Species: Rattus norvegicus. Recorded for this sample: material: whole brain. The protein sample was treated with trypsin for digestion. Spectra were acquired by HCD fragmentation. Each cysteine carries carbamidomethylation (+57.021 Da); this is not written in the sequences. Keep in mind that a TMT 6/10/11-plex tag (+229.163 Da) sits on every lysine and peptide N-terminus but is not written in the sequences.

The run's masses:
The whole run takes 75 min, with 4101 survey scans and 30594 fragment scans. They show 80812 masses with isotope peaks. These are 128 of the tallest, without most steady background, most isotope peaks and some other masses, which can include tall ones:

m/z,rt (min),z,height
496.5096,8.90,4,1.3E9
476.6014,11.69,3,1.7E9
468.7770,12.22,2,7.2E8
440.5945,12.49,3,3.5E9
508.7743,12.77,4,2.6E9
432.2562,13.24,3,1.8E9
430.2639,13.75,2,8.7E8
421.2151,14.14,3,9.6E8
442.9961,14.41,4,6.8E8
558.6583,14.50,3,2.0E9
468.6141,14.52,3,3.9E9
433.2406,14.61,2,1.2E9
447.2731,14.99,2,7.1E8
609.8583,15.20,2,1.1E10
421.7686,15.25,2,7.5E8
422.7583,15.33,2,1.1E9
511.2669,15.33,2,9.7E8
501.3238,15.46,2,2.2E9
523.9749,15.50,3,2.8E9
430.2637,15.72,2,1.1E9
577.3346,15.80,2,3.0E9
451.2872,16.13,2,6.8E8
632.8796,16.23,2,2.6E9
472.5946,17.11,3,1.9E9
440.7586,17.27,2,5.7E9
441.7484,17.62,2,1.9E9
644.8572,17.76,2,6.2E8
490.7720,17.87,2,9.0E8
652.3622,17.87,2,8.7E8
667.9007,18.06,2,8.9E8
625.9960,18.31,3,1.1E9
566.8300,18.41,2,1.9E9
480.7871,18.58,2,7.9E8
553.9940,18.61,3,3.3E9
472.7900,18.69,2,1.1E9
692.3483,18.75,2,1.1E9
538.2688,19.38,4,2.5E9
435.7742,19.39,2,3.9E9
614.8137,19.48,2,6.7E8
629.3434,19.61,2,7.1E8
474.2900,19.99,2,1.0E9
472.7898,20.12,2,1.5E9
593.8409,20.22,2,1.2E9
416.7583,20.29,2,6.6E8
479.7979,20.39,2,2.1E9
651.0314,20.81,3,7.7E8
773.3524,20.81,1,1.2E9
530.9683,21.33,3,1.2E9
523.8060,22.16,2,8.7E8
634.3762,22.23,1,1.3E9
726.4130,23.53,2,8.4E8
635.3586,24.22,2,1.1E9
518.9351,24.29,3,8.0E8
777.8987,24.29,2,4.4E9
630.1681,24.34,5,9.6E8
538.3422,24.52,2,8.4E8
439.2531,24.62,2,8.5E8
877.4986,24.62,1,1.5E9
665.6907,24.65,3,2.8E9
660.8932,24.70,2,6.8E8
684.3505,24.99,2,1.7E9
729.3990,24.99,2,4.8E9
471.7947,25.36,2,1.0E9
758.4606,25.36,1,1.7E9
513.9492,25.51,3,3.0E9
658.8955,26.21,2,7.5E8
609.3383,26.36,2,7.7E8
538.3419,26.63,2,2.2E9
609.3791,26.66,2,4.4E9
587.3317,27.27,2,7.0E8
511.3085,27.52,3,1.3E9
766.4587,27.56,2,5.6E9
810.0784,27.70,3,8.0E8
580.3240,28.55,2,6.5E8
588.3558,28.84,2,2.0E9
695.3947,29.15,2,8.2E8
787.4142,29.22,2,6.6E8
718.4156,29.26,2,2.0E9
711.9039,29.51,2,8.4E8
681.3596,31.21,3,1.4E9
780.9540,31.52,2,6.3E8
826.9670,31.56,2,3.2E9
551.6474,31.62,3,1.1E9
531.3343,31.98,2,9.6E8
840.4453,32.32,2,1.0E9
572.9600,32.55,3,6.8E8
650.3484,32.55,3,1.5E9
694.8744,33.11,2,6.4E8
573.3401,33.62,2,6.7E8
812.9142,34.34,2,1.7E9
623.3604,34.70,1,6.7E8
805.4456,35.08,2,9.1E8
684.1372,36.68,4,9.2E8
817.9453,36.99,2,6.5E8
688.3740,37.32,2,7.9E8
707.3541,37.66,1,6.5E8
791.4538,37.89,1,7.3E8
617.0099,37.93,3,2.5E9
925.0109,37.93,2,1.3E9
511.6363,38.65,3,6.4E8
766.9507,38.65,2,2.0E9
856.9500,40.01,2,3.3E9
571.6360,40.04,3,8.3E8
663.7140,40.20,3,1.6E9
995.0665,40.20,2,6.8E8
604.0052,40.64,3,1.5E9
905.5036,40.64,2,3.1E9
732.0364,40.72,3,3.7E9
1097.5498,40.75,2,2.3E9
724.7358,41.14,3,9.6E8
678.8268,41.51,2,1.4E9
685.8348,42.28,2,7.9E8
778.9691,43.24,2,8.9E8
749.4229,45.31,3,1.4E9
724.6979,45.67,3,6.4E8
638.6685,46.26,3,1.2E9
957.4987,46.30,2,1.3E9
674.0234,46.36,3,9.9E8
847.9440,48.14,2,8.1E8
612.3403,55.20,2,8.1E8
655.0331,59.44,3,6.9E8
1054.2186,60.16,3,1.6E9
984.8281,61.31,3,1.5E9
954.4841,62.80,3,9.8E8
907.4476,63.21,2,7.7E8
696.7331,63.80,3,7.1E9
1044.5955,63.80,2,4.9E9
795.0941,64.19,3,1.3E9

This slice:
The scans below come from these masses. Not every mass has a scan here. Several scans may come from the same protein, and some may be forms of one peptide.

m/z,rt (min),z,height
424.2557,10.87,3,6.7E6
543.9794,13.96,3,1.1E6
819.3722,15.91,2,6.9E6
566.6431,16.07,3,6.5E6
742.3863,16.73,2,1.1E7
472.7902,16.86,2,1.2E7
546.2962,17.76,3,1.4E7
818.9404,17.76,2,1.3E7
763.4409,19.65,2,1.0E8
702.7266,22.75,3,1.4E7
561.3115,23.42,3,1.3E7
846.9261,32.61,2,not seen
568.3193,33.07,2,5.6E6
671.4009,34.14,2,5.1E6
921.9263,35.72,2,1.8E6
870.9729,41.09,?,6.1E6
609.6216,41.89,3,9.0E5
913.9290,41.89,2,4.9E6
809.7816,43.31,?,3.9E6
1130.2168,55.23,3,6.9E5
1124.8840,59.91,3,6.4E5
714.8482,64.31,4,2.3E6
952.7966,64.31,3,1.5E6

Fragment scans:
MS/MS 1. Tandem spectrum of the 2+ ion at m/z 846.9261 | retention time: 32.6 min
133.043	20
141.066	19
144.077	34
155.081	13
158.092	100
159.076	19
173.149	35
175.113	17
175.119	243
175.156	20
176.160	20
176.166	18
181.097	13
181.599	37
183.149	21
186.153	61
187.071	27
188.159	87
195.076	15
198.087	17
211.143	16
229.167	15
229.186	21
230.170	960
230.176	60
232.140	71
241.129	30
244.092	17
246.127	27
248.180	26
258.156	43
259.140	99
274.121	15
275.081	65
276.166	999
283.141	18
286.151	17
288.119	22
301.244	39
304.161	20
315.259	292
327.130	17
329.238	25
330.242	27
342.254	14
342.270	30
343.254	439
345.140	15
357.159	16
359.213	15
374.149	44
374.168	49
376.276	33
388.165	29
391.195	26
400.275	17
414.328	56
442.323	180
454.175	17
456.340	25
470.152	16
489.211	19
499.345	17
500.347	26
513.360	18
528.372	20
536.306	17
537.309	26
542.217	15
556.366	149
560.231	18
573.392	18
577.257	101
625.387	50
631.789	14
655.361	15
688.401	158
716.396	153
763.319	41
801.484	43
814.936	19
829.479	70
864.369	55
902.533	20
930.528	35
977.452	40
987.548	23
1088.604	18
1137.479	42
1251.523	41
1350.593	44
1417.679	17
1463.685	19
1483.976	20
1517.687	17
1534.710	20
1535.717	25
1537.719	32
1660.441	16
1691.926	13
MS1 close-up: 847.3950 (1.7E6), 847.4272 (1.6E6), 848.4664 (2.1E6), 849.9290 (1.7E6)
Match: LVNCLTGEGEDTR, firm
Source protein: Calcium and integrin-binding protein 1 (Cib1, Q9R010)
Peak annotations:
immonium C(cam)	133.043
int. TG-H2O	141.066
y1-NH3	158.092
int. TG	159.076
y1	175.119
int. GE	187.071
tag ion	230.170
int. GEG	244.092
int. CL-CO	246.127
y2-H2O	258.156
y2-NH3	259.140
int. CL	274.121
int. NC	275.081
y2	276.166
int. TGE	288.119
a1	315.259
b1	343.254
y6-NH3 2+	345.140
int. VNC	374.149
y3-NH3	374.168
int. NCL	388.165
y3	391.195
a2	414.328
b2	442.323
int. NCLT	489.211
a3	528.372
b3	556.366
y5-NH3	560.231
y5	577.257
a4	688.401
b4	716.396
y7	763.319
a5	801.484
b5	829.479
y8	864.369
a6	902.533
b6	930.528
y9	977.452
b7	987.548
y10	1137.479
y11	1251.523
y12	1350.593
b11	1417.679

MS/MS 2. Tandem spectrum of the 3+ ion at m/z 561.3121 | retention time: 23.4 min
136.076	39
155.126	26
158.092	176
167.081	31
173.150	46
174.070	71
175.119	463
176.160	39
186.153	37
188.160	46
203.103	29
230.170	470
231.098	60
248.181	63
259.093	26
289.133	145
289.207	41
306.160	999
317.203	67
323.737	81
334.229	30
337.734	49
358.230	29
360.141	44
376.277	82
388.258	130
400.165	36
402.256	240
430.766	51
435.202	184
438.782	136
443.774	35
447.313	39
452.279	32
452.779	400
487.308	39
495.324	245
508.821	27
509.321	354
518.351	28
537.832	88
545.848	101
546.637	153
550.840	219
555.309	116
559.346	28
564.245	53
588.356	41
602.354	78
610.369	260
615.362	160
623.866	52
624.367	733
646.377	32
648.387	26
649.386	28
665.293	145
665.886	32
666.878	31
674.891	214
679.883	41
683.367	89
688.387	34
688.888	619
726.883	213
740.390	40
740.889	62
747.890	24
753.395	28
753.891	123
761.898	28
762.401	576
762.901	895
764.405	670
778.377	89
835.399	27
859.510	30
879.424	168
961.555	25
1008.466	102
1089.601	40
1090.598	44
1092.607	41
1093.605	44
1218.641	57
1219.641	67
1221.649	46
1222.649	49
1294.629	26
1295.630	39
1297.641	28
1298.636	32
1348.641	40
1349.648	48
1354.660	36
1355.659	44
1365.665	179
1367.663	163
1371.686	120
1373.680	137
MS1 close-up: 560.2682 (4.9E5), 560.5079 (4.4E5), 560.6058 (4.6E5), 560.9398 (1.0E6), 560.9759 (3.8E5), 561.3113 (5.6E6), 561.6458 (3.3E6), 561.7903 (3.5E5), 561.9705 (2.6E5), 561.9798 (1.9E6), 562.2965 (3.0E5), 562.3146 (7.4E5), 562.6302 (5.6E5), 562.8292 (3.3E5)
Match: SKETLTEEMR, firm
Source protein: Protein phosphatase 1 regulatory subunit 21 (Ppp1r21, F1LYZ8)
Peak annotations:
y1-NH3	158.092
y1	175.119
int. ET-CO	203.103
tag ion	230.170
int. ET	231.098
int. EE	259.093
y2-NH3	289.133
a1	289.207
y2	306.160
b1	317.203
b2 2+	337.734
int. TEE	360.141
b3 2+	402.256
y3	435.202
b4-H2O 2+	443.774
b4 2+	452.779
int. KE	487.308
b5 2+	509.321
b6-H2O 2+	550.840
prec-H2O 3+	555.309
y4	564.245
int. KET	588.356
b7-H2O 2+	615.362
b7 2+	624.367
y5	665.293
b8-H2O 2+	679.883
y9 2+	683.367
b8 2+	688.888
y6	778.377
y7	879.424
y8	1008.466

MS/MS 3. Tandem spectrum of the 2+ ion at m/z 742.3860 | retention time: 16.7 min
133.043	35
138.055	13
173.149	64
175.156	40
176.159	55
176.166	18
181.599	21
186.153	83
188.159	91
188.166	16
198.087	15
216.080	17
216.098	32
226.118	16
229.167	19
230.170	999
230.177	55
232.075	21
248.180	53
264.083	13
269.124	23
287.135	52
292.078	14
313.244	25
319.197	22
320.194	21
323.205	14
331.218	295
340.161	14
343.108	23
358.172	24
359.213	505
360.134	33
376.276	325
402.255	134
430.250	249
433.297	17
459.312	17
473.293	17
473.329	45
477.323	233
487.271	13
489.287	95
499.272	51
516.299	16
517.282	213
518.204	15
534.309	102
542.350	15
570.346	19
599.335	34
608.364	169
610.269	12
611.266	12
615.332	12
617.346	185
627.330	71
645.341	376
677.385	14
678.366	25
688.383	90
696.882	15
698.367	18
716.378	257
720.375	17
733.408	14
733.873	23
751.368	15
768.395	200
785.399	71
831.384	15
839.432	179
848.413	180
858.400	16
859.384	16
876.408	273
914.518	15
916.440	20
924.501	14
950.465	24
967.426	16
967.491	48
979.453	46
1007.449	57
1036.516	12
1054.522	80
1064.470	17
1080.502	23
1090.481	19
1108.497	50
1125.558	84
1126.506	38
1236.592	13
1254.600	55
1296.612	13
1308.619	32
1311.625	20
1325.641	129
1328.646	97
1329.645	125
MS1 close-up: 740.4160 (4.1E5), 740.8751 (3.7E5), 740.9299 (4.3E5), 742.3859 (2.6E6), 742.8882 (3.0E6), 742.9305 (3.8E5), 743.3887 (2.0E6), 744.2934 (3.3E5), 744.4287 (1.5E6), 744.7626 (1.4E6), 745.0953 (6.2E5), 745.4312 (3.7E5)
Match: EASQACMTK, firm
Source protein: Ankyrin 1 (Ank1, A0A8I5ZJ94)
Peak annotations:
immonium C(cam)	133.043
int. SQ-H2O	198.087
int. SQ	216.098
tag ion	230.170
int. AC	232.075
int. CM-CO	264.083
int. ASQ-H2O	269.124
int. ASQ	287.135
int. CM	292.078
a1	331.218
int. ASQA	358.172
b1	359.213
int. QAC	360.134
y1	376.276
a2	402.255
b2	430.250
y2-H2O	459.312
y2	477.323
a3	489.287
b3-H2O	499.272
b3	517.282
y3	608.364
a4	617.346
b4-H2O	627.330
b4	645.341
a5	688.383
b5-H2O	698.367
b5	716.378
prec-NH3 2+	733.873
y4-NH3	751.368
y4	768.395
y5	839.432
a6	848.413
b6-H2O	858.400
b6-NH3	859.384
b6	876.408
y6-NH3	950.465
y6	967.491
a7	979.453
b7	1007.449
y7-H2O	1036.516
y7	1054.522
a8	1080.502
b8-H2O	1090.481
b8	1108.497
y8	1125.558

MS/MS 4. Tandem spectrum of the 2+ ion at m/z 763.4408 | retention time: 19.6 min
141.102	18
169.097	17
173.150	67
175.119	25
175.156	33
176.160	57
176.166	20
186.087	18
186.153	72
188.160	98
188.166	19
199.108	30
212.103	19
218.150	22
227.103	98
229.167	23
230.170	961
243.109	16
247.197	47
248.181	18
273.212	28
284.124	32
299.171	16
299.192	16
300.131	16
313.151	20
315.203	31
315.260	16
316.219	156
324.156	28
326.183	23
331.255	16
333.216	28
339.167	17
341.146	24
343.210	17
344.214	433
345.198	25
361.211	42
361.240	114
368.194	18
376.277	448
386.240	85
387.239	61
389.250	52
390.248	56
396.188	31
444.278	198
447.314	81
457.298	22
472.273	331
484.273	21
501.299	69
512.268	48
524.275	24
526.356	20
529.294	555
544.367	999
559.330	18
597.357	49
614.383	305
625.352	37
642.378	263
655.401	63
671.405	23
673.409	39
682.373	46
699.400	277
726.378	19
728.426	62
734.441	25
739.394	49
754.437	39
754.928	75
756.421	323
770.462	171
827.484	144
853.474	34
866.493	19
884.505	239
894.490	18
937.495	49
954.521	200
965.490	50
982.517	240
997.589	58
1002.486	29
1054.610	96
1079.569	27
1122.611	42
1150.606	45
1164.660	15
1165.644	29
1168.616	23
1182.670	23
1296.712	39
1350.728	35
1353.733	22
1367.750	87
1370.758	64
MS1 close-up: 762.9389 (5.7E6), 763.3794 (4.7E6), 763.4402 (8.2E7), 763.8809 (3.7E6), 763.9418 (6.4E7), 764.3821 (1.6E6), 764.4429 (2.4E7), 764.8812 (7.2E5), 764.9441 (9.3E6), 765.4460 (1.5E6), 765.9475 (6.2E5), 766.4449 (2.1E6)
Match: NQGLGGPEPAK, firm
Source protein: Microtubule-associated protein 6 (Map6, Q63560)
Peak annotations:
int. PA-CO	141.102
int. PA	169.097
int. QG	186.087
int. PE-CO	199.108
int. GGP	212.103
int. PE	227.103
tag ion	230.170
int. GPE	284.124
int. QGL	299.171
a1	316.219
int. PEP	324.156
int. GGPE	341.146
b1	344.214
y1	376.277
a2	444.278
y2	447.314
b2	472.273
a3	501.299
b3-NH3	512.268
y3-H2O	526.356
b3	529.294
y3	544.367
a4	614.383
b4-NH3	625.352
b4	642.378
y4-H2O	655.401
a5	671.405
y4	673.409
b5-NH3	682.373
b5	699.400
a6	728.426
b6-NH3	739.394
prec-H2O 2+	754.437
prec-NH3 2+	754.928
b6	756.421
y5	770.462
y6	827.484
b7	853.474
y7-H2O	866.493
y7	884.505
a8	954.521
b8-NH3	965.490
b8	982.517
y8	997.589
y9	1054.610
b9	1079.569
a10	1122.611
b10	1150.606
y10-H2O	1164.660
y10-NH3	1165.644
y10	1182.670

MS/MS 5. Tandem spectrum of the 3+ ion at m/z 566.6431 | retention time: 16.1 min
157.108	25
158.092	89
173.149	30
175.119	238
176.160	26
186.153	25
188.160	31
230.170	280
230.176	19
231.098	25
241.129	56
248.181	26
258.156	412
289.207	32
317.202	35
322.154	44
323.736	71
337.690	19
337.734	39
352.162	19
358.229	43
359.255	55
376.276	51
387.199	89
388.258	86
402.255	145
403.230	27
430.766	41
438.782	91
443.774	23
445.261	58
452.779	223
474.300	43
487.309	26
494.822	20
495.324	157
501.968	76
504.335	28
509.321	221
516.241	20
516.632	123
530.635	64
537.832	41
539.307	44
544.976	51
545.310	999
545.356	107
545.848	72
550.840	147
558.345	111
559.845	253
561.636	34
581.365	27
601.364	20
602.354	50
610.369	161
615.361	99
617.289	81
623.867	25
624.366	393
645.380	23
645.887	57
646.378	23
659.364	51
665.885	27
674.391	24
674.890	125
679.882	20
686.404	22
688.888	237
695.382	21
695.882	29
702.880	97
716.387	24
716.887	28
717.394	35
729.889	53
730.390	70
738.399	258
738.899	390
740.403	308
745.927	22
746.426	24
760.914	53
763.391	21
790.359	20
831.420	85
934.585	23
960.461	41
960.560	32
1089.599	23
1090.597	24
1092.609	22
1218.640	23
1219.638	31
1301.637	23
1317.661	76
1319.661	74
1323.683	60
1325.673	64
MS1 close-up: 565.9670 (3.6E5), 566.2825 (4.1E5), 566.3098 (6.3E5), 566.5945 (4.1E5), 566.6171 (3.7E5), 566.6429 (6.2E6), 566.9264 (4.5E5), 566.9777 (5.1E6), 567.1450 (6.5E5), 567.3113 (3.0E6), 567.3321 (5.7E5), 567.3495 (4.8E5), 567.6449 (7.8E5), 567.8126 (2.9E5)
Relative to scan 2, the neutral mass is about 15.99 Da heavier. Recurring here: scan 2's b1, b2 2+, b3 2+, b4 2+, b5 2+, b7 2+, b8 2+ and y1. Shifted by that mass: scan 2's y2 to 322.154.
Match: SKETLTEEM[+15.9949]R, firm
Source protein: Protein phosphatase 1 regulatory subunit 21 (Ppp1r21, F1LYZ8)
Peak annotations:
y1-H2O	157.108
y1-NH3	158.092
y1	175.119
tag ion	230.170
y2-CH4SO	258.156
a1	289.207
b1	317.202
y2	322.154
b2 2+	337.734
y3-CH4SO	387.199
b3 2+	402.255
b4-H2O 2+	443.774
b4 2+	452.779
b5 2+	509.321
y4-CH4SO	516.241
prec-CH4SO 3+	545.310
b6-H2O 2+	550.840
b6 2+	559.845
b7-H2O 2+	615.361
y5-CH4SO	617.289
b7 2+	624.366
b8-H2O 2+	679.882
b8 2+	688.888
y7-CH4SO	831.420
y8-CH4SO	960.461

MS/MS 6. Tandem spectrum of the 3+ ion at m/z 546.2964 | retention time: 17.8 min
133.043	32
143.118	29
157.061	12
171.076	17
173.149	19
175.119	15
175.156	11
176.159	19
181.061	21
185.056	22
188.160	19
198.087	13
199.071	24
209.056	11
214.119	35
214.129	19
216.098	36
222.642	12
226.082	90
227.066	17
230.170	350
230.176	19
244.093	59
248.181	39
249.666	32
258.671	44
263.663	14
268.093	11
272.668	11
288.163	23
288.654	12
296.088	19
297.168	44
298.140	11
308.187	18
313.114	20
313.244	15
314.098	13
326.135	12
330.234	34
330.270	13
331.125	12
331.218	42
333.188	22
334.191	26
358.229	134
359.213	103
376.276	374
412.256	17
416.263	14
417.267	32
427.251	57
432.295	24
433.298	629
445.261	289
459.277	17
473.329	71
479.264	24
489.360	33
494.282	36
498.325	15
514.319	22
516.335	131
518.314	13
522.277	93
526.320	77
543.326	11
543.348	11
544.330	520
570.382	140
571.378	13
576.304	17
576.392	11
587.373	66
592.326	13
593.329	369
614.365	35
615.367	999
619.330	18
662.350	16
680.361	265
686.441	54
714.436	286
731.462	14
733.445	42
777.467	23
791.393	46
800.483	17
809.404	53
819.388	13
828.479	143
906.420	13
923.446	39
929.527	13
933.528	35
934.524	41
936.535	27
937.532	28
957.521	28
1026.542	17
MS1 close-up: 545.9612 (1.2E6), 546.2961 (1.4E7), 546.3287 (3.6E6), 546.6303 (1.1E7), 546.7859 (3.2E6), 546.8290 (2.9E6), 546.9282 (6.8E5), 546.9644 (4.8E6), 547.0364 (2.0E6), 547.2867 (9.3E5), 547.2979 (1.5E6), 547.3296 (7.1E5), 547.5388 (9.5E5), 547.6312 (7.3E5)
Match: QSVAVNESCGK, firm
Source protein: Zyxin (Zyx, D4A7U1)
Peak annotations:
immonium C(cam)	133.043
int. VN	214.119
int. NE-CO	216.098
int. NE-H2O	226.082
tag ion	230.170
int. NE	244.093
y3-NH3 2+	288.654
y3 2+	297.168
int. NES-H2O	313.114
a1	330.234
int. NES	331.125
b1	358.229
y1	376.276
a2	417.267
b2-H2O	427.251
y2	433.298
b2	445.261
a3	516.335
b3-H2O	526.320
b3	544.330
y3-NH3	576.304
a4	587.373
y3	593.329
b4	615.367
y4-H2O	662.350
y4	680.361
a5	686.441
b5	714.436
y5-H2O	791.393
a6	800.483
y5	809.404
b6	828.479
y6-NH3	906.420
y6	923.446
a7	929.527
b7	957.521
b8-H2O	1026.542

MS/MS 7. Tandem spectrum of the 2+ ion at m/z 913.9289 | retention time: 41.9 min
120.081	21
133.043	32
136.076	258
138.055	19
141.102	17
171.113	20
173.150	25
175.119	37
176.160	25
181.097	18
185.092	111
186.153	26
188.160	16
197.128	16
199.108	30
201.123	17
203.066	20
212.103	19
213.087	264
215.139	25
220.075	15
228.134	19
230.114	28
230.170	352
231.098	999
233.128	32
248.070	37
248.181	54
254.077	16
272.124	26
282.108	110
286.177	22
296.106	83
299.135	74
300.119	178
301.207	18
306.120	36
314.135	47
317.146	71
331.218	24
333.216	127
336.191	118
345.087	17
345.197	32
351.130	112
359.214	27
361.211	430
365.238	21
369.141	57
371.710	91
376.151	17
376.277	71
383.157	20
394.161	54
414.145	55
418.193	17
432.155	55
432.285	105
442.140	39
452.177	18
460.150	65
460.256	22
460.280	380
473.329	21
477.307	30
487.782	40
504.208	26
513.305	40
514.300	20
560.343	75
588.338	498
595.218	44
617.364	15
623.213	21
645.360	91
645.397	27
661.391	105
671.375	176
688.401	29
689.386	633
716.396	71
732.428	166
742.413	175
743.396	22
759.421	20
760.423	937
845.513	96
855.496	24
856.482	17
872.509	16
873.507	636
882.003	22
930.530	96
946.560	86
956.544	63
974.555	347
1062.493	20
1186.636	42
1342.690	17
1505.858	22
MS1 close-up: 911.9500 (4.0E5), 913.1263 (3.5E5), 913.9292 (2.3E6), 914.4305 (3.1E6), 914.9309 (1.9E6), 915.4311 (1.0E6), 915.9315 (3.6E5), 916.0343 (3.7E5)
Match: MVQTALTPDSCYPD, firm
Source protein: Joining chain of multimeric IgA and IgM (Jchain, G3V6G1)
Peak annotations:
immonium C(cam)	133.043
immonium Y	136.076
int. TP-CO	171.113
int. TP-H2O	181.097
int. LT-H2O	197.128
int. TP	199.108
int. DS	203.066
int. QT-H2O	212.103
y2-H2O	213.087
int. LT	215.139
int. SC-CO	220.075
int. VQ	228.134
int. QT	230.114
tag ion	230.170
y2	231.098
int. SC	248.070
int. PDS-H2O	282.108
int. TAL	286.177
int. PDS	300.119
int. TPD	314.135
a1	333.216
b1	361.211
y3-H2O	376.151
y3	394.161
a2	432.285
int. PDSC	460.150
b2	460.280
a3	560.343
b3	588.338
y5-H2O	623.213
a4	661.391
b4-H2O	671.375
b4	689.386
a5	732.428
b5-H2O	742.413
b5-NH3	743.396
b5	760.423
a6	845.513
b6-H2O	855.496
b6-NH3	856.482
b6	873.507
a7	946.560
b7-H2O	956.544
b7	974.555
b9	1186.636

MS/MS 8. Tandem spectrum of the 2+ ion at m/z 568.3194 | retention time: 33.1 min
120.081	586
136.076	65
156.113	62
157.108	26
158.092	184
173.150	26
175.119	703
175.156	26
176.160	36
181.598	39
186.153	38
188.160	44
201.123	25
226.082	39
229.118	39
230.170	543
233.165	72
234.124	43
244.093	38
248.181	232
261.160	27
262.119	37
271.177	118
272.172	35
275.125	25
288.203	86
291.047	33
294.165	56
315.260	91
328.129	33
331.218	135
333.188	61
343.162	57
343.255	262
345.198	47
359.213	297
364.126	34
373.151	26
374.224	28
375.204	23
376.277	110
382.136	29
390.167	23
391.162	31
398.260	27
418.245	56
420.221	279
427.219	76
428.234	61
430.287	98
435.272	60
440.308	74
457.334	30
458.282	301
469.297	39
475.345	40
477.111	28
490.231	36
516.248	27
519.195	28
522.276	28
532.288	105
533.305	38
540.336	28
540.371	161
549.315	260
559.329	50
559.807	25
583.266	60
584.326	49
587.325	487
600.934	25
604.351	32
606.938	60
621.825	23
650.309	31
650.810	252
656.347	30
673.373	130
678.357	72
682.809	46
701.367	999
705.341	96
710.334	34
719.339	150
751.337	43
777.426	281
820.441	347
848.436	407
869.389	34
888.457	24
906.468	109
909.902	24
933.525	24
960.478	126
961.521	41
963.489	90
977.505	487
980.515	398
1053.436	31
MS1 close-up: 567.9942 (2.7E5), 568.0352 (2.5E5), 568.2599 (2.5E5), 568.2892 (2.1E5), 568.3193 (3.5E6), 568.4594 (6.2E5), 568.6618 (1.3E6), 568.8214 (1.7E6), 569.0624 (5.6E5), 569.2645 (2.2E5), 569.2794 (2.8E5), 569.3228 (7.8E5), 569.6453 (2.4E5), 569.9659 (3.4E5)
Match: EVENFLR, firm
Source protein: Presequence protease, mitochondrial (Pitrm1, A0A0G2K6D5)
Peak annotations:
immonium F	120.081
y1-H2O	157.108
y1-NH3	158.092
y1	175.119
int. VE-CO	201.123
int. EN-H2O	226.082
int. VE	229.118
tag ion	230.170
int. FL-CO	233.165
int. NF-CO	234.124
int. EN	244.093
int. FL	261.160
int. NF	262.119
y2-NH3	271.177
y2	288.203
a1	331.218
int. VEN	343.162
b1	359.213
int. ENF-H2O	373.151
int. NFL	375.204
int. ENF	391.162
y3-NH3	418.245
a2	430.287
y3	435.272
b2	458.282
int. VENF	490.231
y4-NH3	532.288
y4	549.315
a3	559.329
prec-NH3 2+	559.807
b3	587.325
a4	673.373
y5	678.357
b4	701.367
y6	777.426
a5	820.441
b5	848.436
a6	933.525
b6	961.521

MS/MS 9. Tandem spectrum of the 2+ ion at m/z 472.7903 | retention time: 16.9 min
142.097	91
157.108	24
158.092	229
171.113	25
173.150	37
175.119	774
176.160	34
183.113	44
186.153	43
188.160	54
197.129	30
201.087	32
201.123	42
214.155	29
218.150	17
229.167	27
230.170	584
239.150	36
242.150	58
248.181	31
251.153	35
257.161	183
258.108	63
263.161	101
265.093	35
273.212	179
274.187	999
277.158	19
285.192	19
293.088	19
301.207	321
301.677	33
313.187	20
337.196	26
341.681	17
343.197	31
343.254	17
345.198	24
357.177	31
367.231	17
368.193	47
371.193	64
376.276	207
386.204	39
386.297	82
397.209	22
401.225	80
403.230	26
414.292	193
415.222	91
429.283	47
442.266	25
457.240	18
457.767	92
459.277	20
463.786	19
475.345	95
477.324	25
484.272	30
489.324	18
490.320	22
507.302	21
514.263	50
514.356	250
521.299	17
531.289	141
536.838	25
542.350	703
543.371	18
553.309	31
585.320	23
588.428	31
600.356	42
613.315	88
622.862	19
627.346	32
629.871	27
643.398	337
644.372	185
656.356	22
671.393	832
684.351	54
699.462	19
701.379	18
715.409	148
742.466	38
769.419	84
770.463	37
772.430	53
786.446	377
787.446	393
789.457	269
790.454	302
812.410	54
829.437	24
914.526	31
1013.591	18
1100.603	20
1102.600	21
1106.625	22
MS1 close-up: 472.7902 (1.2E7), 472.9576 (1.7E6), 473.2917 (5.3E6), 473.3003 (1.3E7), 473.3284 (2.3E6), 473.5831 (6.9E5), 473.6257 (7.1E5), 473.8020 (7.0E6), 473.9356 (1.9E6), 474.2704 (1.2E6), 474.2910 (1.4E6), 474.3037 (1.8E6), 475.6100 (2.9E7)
Match: ALGAEVR, good
Source protein: Adenosylhomocysteinase (Ahcy, P10760)
Peak annotations:
y1-H2O	157.108
y1-NH3	158.092
int. LG	171.113
y1	175.119
int. AE	201.087
tag ion	230.170
int. LGA	242.150
y2-NH3	257.161
int. GAE	258.108
a1	273.212
y2	274.187
b1	301.207
int. GAEV	357.177
int. LGAE	371.193
y3-NH3	386.204
a2	386.297
y3	403.230
b2	414.292
y4-NH3	457.240
prec-H2O 2+	463.786
y5-NH3	514.263
a4	514.356
y5	531.289
b4	542.350
y6-NH3	627.346
a5	643.398
y6	644.372
b5	671.393
a6	742.466
b6	770.463

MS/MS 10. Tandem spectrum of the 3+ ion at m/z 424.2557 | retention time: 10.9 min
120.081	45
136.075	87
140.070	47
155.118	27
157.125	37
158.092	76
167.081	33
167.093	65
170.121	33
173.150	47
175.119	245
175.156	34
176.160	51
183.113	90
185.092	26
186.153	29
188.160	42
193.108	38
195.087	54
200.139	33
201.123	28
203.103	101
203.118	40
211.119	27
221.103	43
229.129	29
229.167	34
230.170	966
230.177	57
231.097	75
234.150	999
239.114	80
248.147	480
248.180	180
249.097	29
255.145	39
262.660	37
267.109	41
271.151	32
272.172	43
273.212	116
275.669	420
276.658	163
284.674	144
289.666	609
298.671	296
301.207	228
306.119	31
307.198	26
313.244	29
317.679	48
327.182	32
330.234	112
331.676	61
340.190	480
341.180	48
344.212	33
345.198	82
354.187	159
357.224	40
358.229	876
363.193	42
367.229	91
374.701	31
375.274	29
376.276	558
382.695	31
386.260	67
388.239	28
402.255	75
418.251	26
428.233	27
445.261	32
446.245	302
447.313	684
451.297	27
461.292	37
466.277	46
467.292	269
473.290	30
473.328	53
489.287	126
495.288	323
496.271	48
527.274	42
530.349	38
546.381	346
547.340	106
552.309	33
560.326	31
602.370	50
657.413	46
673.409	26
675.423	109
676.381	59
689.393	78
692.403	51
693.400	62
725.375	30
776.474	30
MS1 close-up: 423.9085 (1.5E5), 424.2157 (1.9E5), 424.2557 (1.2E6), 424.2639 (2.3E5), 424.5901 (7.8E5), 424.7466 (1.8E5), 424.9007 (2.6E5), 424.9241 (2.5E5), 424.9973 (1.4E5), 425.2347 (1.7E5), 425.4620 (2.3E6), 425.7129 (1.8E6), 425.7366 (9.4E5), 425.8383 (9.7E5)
Match: AGHTEVAK, firm
Source protein: Ankyrin 1 (Ank1, A0A8I5ZJ94)
Peak annotations:
int. GH-CO	167.093
int. GH	195.087
int. TE-CO	203.103
int. HT-CO	211.119
int. HT-H2O	221.103
tag ion	230.170
int. TE	231.097
int. HT	239.114
b3 2+	248.147
a1	273.212
b4-H2O 2+	289.666
b4 2+	298.671
b1	301.207
a2	330.234
b5-H2O 2+	354.187
b2	358.229
b5 2+	363.193
y1	376.276
prec-H2O 3+	418.251
y2	447.313
a3	467.292
b3	495.288
y3	546.381
y4-H2O	657.413
y4	675.423
b5	725.375
y5	776.474

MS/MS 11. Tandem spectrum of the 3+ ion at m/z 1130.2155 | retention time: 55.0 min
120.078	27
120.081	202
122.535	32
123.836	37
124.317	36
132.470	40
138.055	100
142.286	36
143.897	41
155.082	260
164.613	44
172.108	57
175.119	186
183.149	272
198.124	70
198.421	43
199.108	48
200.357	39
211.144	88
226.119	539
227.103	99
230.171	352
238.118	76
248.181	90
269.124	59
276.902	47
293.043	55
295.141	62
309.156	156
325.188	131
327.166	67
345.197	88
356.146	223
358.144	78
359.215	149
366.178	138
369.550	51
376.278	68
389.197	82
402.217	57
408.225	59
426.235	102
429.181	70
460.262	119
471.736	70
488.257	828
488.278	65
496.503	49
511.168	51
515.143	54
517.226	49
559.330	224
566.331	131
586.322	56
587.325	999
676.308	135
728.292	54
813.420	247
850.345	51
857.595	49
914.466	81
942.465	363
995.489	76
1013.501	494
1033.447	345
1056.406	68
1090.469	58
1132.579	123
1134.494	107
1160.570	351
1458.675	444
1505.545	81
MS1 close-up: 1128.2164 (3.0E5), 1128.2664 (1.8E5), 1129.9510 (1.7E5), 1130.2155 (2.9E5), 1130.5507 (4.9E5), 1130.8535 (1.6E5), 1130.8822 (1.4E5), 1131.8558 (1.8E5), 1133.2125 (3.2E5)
Match: EEVPEEAFPGATGPLLPQVTPM[+15.9949]EASEMMR, tentative; alternatively EEVPEEAFPGATGPLLPQVTPMEASEM[+15.9949]MR, speculative; alternatively EEVPEEAFPGATGPLLPQVTPMEASEMM[+15.9949]R, speculative
Source protein: Bcl2-like 13 (Bcl2l13, A0A8I6ABQ2)
Peak annotations, assuming the first:
immonium F	120.081
int. PG	155.082
y1	175.119
int. PL-CO	183.149
int. PQ-CO	198.124
int. TP	199.108
int. PL	211.144
int. PQ	226.119
int. PE	227.103
tag ion	230.171
int. PQV	325.188
int. PGAT	327.166
int. PEE	356.146
b1	359.215
int. PQVT	426.235
a2	460.262
b2	488.257
a3	559.330
b3	587.325
b5	813.420
a6	914.466
b6	942.465
b7-H2O	995.489
b7	1013.501
y9-CH4SO	1033.447
a8	1132.579
y10-CH4SO	1134.494
b8	1160.570
y13-CH4SO	1458.675

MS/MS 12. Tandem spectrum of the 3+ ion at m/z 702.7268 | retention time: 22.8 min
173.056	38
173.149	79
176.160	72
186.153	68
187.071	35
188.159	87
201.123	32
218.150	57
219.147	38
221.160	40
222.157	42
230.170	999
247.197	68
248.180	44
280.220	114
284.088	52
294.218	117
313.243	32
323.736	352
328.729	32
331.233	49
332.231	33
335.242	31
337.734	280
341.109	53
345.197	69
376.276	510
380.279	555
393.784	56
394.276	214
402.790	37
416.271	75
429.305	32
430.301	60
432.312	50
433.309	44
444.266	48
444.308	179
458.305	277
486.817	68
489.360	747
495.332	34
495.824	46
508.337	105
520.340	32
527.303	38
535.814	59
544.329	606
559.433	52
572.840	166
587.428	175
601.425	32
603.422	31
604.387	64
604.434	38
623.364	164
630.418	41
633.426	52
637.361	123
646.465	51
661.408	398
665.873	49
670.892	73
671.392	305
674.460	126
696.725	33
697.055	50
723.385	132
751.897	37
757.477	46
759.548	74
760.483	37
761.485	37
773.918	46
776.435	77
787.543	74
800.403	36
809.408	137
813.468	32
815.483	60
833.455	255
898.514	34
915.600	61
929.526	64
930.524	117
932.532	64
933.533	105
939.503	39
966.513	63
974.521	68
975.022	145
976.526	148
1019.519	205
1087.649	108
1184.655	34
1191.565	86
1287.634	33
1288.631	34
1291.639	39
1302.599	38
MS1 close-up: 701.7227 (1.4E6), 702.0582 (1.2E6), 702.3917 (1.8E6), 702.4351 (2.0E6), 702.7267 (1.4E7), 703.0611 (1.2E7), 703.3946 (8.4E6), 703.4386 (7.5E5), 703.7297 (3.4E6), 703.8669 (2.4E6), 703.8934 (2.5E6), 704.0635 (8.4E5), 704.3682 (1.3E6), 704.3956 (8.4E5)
Match: KSIQGDGEGDGDLK, firm
Source protein: Beta-soluble NSF attachment protein (Napb, P85969)
Peak annotations:
int. GD	173.056
int. GE	187.071
int. SI	201.123
tag ion	230.170
b1 2+	294.218
b2-H2O 2+	328.729
b2 2+	337.734
y1	376.276
b3 2+	394.276
b4 2+	458.305
b5 2+	486.817
y2	489.360
b6-NH3 2+	535.814
b6 2+	544.329
a1	559.433
b7 2+	572.840
b1	587.428
y3	604.387
b8 2+	637.361
a2	646.465
y4	661.408
b9 2+	665.873
b2	674.460
prec-H2O 3+	696.725
prec-NH3 3+	697.055
b10 2+	723.385
b11 2+	751.897
a3	759.548
y5	776.435
b3	787.543
b12-H2O 2+	800.403
b12 2+	809.408
y6	833.455
b4	915.600
y8	1019.519
b6	1087.649
y10	1191.565
y11-NH3	1302.599

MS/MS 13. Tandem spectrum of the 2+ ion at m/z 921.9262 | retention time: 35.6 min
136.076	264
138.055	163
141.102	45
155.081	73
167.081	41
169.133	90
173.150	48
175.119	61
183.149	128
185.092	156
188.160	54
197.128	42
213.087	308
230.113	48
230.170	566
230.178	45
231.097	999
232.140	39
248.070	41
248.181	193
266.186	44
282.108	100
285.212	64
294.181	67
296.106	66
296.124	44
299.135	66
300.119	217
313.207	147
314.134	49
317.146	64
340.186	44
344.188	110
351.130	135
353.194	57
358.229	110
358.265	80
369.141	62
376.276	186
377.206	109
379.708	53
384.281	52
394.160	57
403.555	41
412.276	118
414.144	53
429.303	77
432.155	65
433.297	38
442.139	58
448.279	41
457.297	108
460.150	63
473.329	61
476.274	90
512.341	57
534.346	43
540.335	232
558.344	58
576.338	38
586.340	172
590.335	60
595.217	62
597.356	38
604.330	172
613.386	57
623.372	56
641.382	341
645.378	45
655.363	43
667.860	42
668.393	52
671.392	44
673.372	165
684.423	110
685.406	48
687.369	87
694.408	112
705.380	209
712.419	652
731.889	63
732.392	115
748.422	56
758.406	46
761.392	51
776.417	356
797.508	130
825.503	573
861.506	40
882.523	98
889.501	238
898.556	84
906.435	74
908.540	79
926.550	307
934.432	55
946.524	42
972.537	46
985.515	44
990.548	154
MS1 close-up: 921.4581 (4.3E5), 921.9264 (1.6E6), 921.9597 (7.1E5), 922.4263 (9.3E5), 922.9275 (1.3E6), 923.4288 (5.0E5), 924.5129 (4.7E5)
Relative to scan 7, the neutral mass is about 15.99 Da heavier. Recurring here: scan 7's y2 and y3. Moved by the same mass: that scan's b1 to 377.206, b2 to 476.274, b3 to 604.330, b4 to 705.380, b5 to 776.417.
Match: M[+15.9949]VQTALTPDSCYPD, firm
Source protein: Joining chain of multimeric IgA and IgM (Jchain, G3V6G1)
Peak annotations:
immonium Y	136.076
y2-H2O	213.087
tag ion	230.170
y2	231.097
int. PDS-H2O	282.108
int. TPD-H2O	296.124
int. PDS	300.119
int. TPD	314.134
b1	377.206
y3	394.160
b2-CH4SO	412.276
a2	448.279
int. PDSC	460.150
b2	476.274
b3-CH4SO	540.335
a3	576.338
b3	604.330
b4-CH4SO	641.382
b4-H2O	687.369
b4	705.380
b5-CH4SO	712.419
a5	748.422
b5-H2O	758.406
b5	776.417
b6-CH4SO	825.503
a6	861.506
b6	889.501
b7-CH4SO	926.550
b7-H2O	972.537
b7	990.548

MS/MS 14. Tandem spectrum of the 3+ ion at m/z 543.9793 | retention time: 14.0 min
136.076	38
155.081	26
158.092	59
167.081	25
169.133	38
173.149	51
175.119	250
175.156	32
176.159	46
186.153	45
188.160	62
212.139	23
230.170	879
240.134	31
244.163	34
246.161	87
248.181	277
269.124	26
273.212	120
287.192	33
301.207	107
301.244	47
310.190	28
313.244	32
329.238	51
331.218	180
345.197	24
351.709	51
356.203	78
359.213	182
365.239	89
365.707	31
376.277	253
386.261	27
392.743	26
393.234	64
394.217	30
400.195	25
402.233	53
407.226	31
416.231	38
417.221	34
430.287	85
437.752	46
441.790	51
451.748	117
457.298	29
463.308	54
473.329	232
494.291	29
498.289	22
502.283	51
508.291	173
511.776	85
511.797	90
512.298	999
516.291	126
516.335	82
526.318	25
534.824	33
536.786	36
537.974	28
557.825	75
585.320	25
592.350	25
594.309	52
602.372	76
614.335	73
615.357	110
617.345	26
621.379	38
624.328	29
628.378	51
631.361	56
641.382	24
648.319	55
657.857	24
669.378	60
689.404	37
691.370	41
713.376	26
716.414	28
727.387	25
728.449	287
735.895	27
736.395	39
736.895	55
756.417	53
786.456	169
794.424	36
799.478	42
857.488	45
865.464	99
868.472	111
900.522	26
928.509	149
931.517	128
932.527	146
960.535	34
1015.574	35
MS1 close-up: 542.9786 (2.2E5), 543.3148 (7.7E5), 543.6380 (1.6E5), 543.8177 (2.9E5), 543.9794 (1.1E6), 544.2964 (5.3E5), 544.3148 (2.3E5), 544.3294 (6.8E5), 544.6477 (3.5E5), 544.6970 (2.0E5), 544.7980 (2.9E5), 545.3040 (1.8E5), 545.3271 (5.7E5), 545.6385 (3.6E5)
Match: RESQTALVVNQR, firm
Source protein: Transmembrane protein 100 (Tmem100, Q569C0)
Peak annotations:
y1-NH3	158.092
y1	175.119
tag ion	230.170
b4 2+	365.707
y3-NH3	400.195
b5-H2O 2+	407.226
b5 2+	416.231
y3	417.221
b6 2+	451.748
b2-NH3	498.289
b7 2+	508.291
y4	516.291
prec-H2O 3+	537.974
b8 2+	557.825
b3-NH3	585.320
y5	615.357
b4-NH3	713.376
y7	799.478
y8	900.522
b7	1015.574

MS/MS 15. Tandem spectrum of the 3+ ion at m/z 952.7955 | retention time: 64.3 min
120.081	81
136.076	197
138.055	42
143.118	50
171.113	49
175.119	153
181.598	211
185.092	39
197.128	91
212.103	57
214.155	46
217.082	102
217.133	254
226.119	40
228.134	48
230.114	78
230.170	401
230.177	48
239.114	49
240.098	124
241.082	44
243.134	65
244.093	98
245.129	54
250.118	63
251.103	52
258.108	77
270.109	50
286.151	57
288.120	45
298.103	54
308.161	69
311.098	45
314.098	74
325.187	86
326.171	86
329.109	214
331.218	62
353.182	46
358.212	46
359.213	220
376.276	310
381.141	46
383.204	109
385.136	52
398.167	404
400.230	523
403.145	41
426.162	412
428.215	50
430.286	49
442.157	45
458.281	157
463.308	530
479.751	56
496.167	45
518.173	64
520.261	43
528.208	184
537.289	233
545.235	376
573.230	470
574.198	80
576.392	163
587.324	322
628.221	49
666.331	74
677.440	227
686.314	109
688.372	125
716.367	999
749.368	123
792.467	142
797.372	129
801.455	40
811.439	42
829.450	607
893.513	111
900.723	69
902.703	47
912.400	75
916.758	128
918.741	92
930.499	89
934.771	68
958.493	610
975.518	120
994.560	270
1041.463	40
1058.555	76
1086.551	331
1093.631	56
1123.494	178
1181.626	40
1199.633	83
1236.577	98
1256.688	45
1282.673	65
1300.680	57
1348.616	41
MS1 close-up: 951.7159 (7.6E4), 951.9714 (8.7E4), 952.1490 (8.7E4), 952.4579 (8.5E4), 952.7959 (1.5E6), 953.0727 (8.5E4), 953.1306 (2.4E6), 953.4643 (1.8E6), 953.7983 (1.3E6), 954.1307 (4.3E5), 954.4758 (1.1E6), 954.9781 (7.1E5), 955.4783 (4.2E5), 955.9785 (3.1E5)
Match: EVEELEQLTQQLM[+15.9949]QDMEHPQR, firm
Source protein: Zyxin (Zyx, D4A7U1)
Peak annotations:
y1	175.119
tag ion	230.170
y2-NH3	286.151
a1	331.218
b1	359.213
y3-NH3	383.204
y3	400.230
a2	430.286
b2	458.281
y4-NH3	520.261
y4	537.289
b3	587.324
y5	666.331
a4	688.372
b4	716.367
y6	797.372
a5	801.455
b5-H2O	811.439
b5	829.450
y7	912.400
a6	930.499
b6	958.493
a7	1058.555
b7	1086.551
y9-CH4SO	1123.494
b8-H2O	1181.626
b8	1199.633
y10-CH4SO	1236.577
b9-H2O	1282.673
b9	1300.680

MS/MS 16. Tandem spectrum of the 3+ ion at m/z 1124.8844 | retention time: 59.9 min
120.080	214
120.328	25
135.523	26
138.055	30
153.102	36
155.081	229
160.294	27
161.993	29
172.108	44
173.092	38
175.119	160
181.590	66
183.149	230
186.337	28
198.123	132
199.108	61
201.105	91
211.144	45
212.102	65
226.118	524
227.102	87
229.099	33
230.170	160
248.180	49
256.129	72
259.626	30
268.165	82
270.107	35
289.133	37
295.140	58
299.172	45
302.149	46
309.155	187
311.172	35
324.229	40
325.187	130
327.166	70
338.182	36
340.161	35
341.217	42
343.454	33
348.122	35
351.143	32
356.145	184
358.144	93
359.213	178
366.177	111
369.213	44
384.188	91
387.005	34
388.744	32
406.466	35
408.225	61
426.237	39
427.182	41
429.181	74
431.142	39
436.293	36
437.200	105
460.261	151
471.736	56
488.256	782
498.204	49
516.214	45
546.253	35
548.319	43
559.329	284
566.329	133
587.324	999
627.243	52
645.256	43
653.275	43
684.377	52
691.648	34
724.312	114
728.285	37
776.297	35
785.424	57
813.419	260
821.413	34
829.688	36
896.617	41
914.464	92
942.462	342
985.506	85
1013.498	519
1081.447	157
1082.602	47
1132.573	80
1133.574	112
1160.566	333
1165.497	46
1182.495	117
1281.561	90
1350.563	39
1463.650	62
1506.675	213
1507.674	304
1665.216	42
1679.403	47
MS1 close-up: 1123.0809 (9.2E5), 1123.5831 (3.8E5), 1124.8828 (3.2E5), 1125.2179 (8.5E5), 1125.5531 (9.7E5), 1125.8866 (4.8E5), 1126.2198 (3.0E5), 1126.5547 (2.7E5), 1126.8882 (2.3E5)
Match: EEVPEEAFPGATGPLLPQVTPMEASEMMR, firm
Source protein: Bcl2-like 13 (Bcl2l13, A0A8I6ABQ2)
Peak annotations:
immonium F	120.080
int. PG	155.081
int. AT	173.092
y1	175.119
int. PL-CO	183.149
int. PQ-CO	198.123
int. TP	199.108
int. PM-CO	201.105
int. PL	211.144
int. PQ	226.118
int. PE	227.102
int. PM	229.099
tag ion	230.170
int. TGP	256.129
int. GPL	268.165
y2-NH3	289.133
int. FPG	302.149
int. PLL	324.229
int. PQV	325.187
int. PGAT	327.166
int. SEM	348.122
int. PEE	356.145
int. PME	358.144
b1	359.213
int. TGPL	369.213
int. PGATG	384.188
int. PQVT	426.237
y7 2+	427.182
int. PMEA	429.181
y3	437.200
a2	460.261
b2	488.256
int. PMEAS	516.214
a3	559.329
b3	587.324
int. PMEASE	645.256
y5	653.275
b4	684.377
y6	724.312
a5	785.424
b5	813.419
a6	914.464
b6	942.462
a7	985.506
b7	1013.498
y9	1081.447
a8	1132.573
a8 isotope	1133.574
b8	1160.566
y10	1182.495
y11	1281.561
y13	1506.675
y13 isotope	1507.674

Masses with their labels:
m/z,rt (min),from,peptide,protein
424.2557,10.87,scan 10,AGHTEVAK,Ank1
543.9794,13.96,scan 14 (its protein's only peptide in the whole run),RESQTALVVNQR,Tmem100 (rests on one peptide)
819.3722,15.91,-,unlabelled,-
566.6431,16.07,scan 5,SKETLTEEM[+15.9949]R,Ppp1r21
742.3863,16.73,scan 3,EASQACMTK,Ank1
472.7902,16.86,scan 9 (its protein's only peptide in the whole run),ALGAEVR,Ahcy (rests on one peptide)
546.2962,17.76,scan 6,QSVAVNESCGK,Zyx
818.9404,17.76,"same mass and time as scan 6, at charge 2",QSVAVNESCGK,Zyx
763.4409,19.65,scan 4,NQGLGGPEPAK,Map6
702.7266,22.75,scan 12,KSIQGDGEGDGDLK,Napb
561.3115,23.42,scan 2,SKETLTEEMR,Ppp1r21
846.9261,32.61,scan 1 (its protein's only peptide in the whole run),LVNCLTGEGEDTR,Cib1 (rests on one peptide)
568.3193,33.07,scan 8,EVENFLR,Pitrm1
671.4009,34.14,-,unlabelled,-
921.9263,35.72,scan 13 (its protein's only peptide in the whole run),M[+15.9949]VQTALTPDSCYPD,Jchain (rests on one peptide)
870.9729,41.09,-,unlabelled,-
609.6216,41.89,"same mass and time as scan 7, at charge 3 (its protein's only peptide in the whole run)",MVQTALTPDSCYPD,Jchain (rests on one peptide)
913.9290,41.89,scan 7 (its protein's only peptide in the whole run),MVQTALTPDSCYPD,Jchain (rests on one peptide)
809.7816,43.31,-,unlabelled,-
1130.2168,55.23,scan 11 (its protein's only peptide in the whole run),EEVPEEAFPGATGPLLPQVTPM[+15.9949]EASEMMR (site uncertain),Bcl2l13 (rests on one peptide)
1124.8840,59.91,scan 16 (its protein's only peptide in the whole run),EEVPEEAFPGATGPLLPQVTPMEASEMMR,Bcl2l13 (rests on one peptide)
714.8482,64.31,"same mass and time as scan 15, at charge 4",EVEELEQLTQQLM[+15.9949]QDMEHPQR,Zyx
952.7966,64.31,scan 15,EVEELEQLTQQLM[+15.9949]QDMEHPQR,Zyx

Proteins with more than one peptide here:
- Scans 3 and 10: 2 peptides of Ankyrin 1 (Ank1, A0A8I5ZJ94). These scans cover residues 480-487 and 559-567 of its 1908 residues.
- Scans 6 and 15: 2 peptides of Zyxin (Zyx, D4A7U1). These scans cover residues 450-481 of its 667 residues.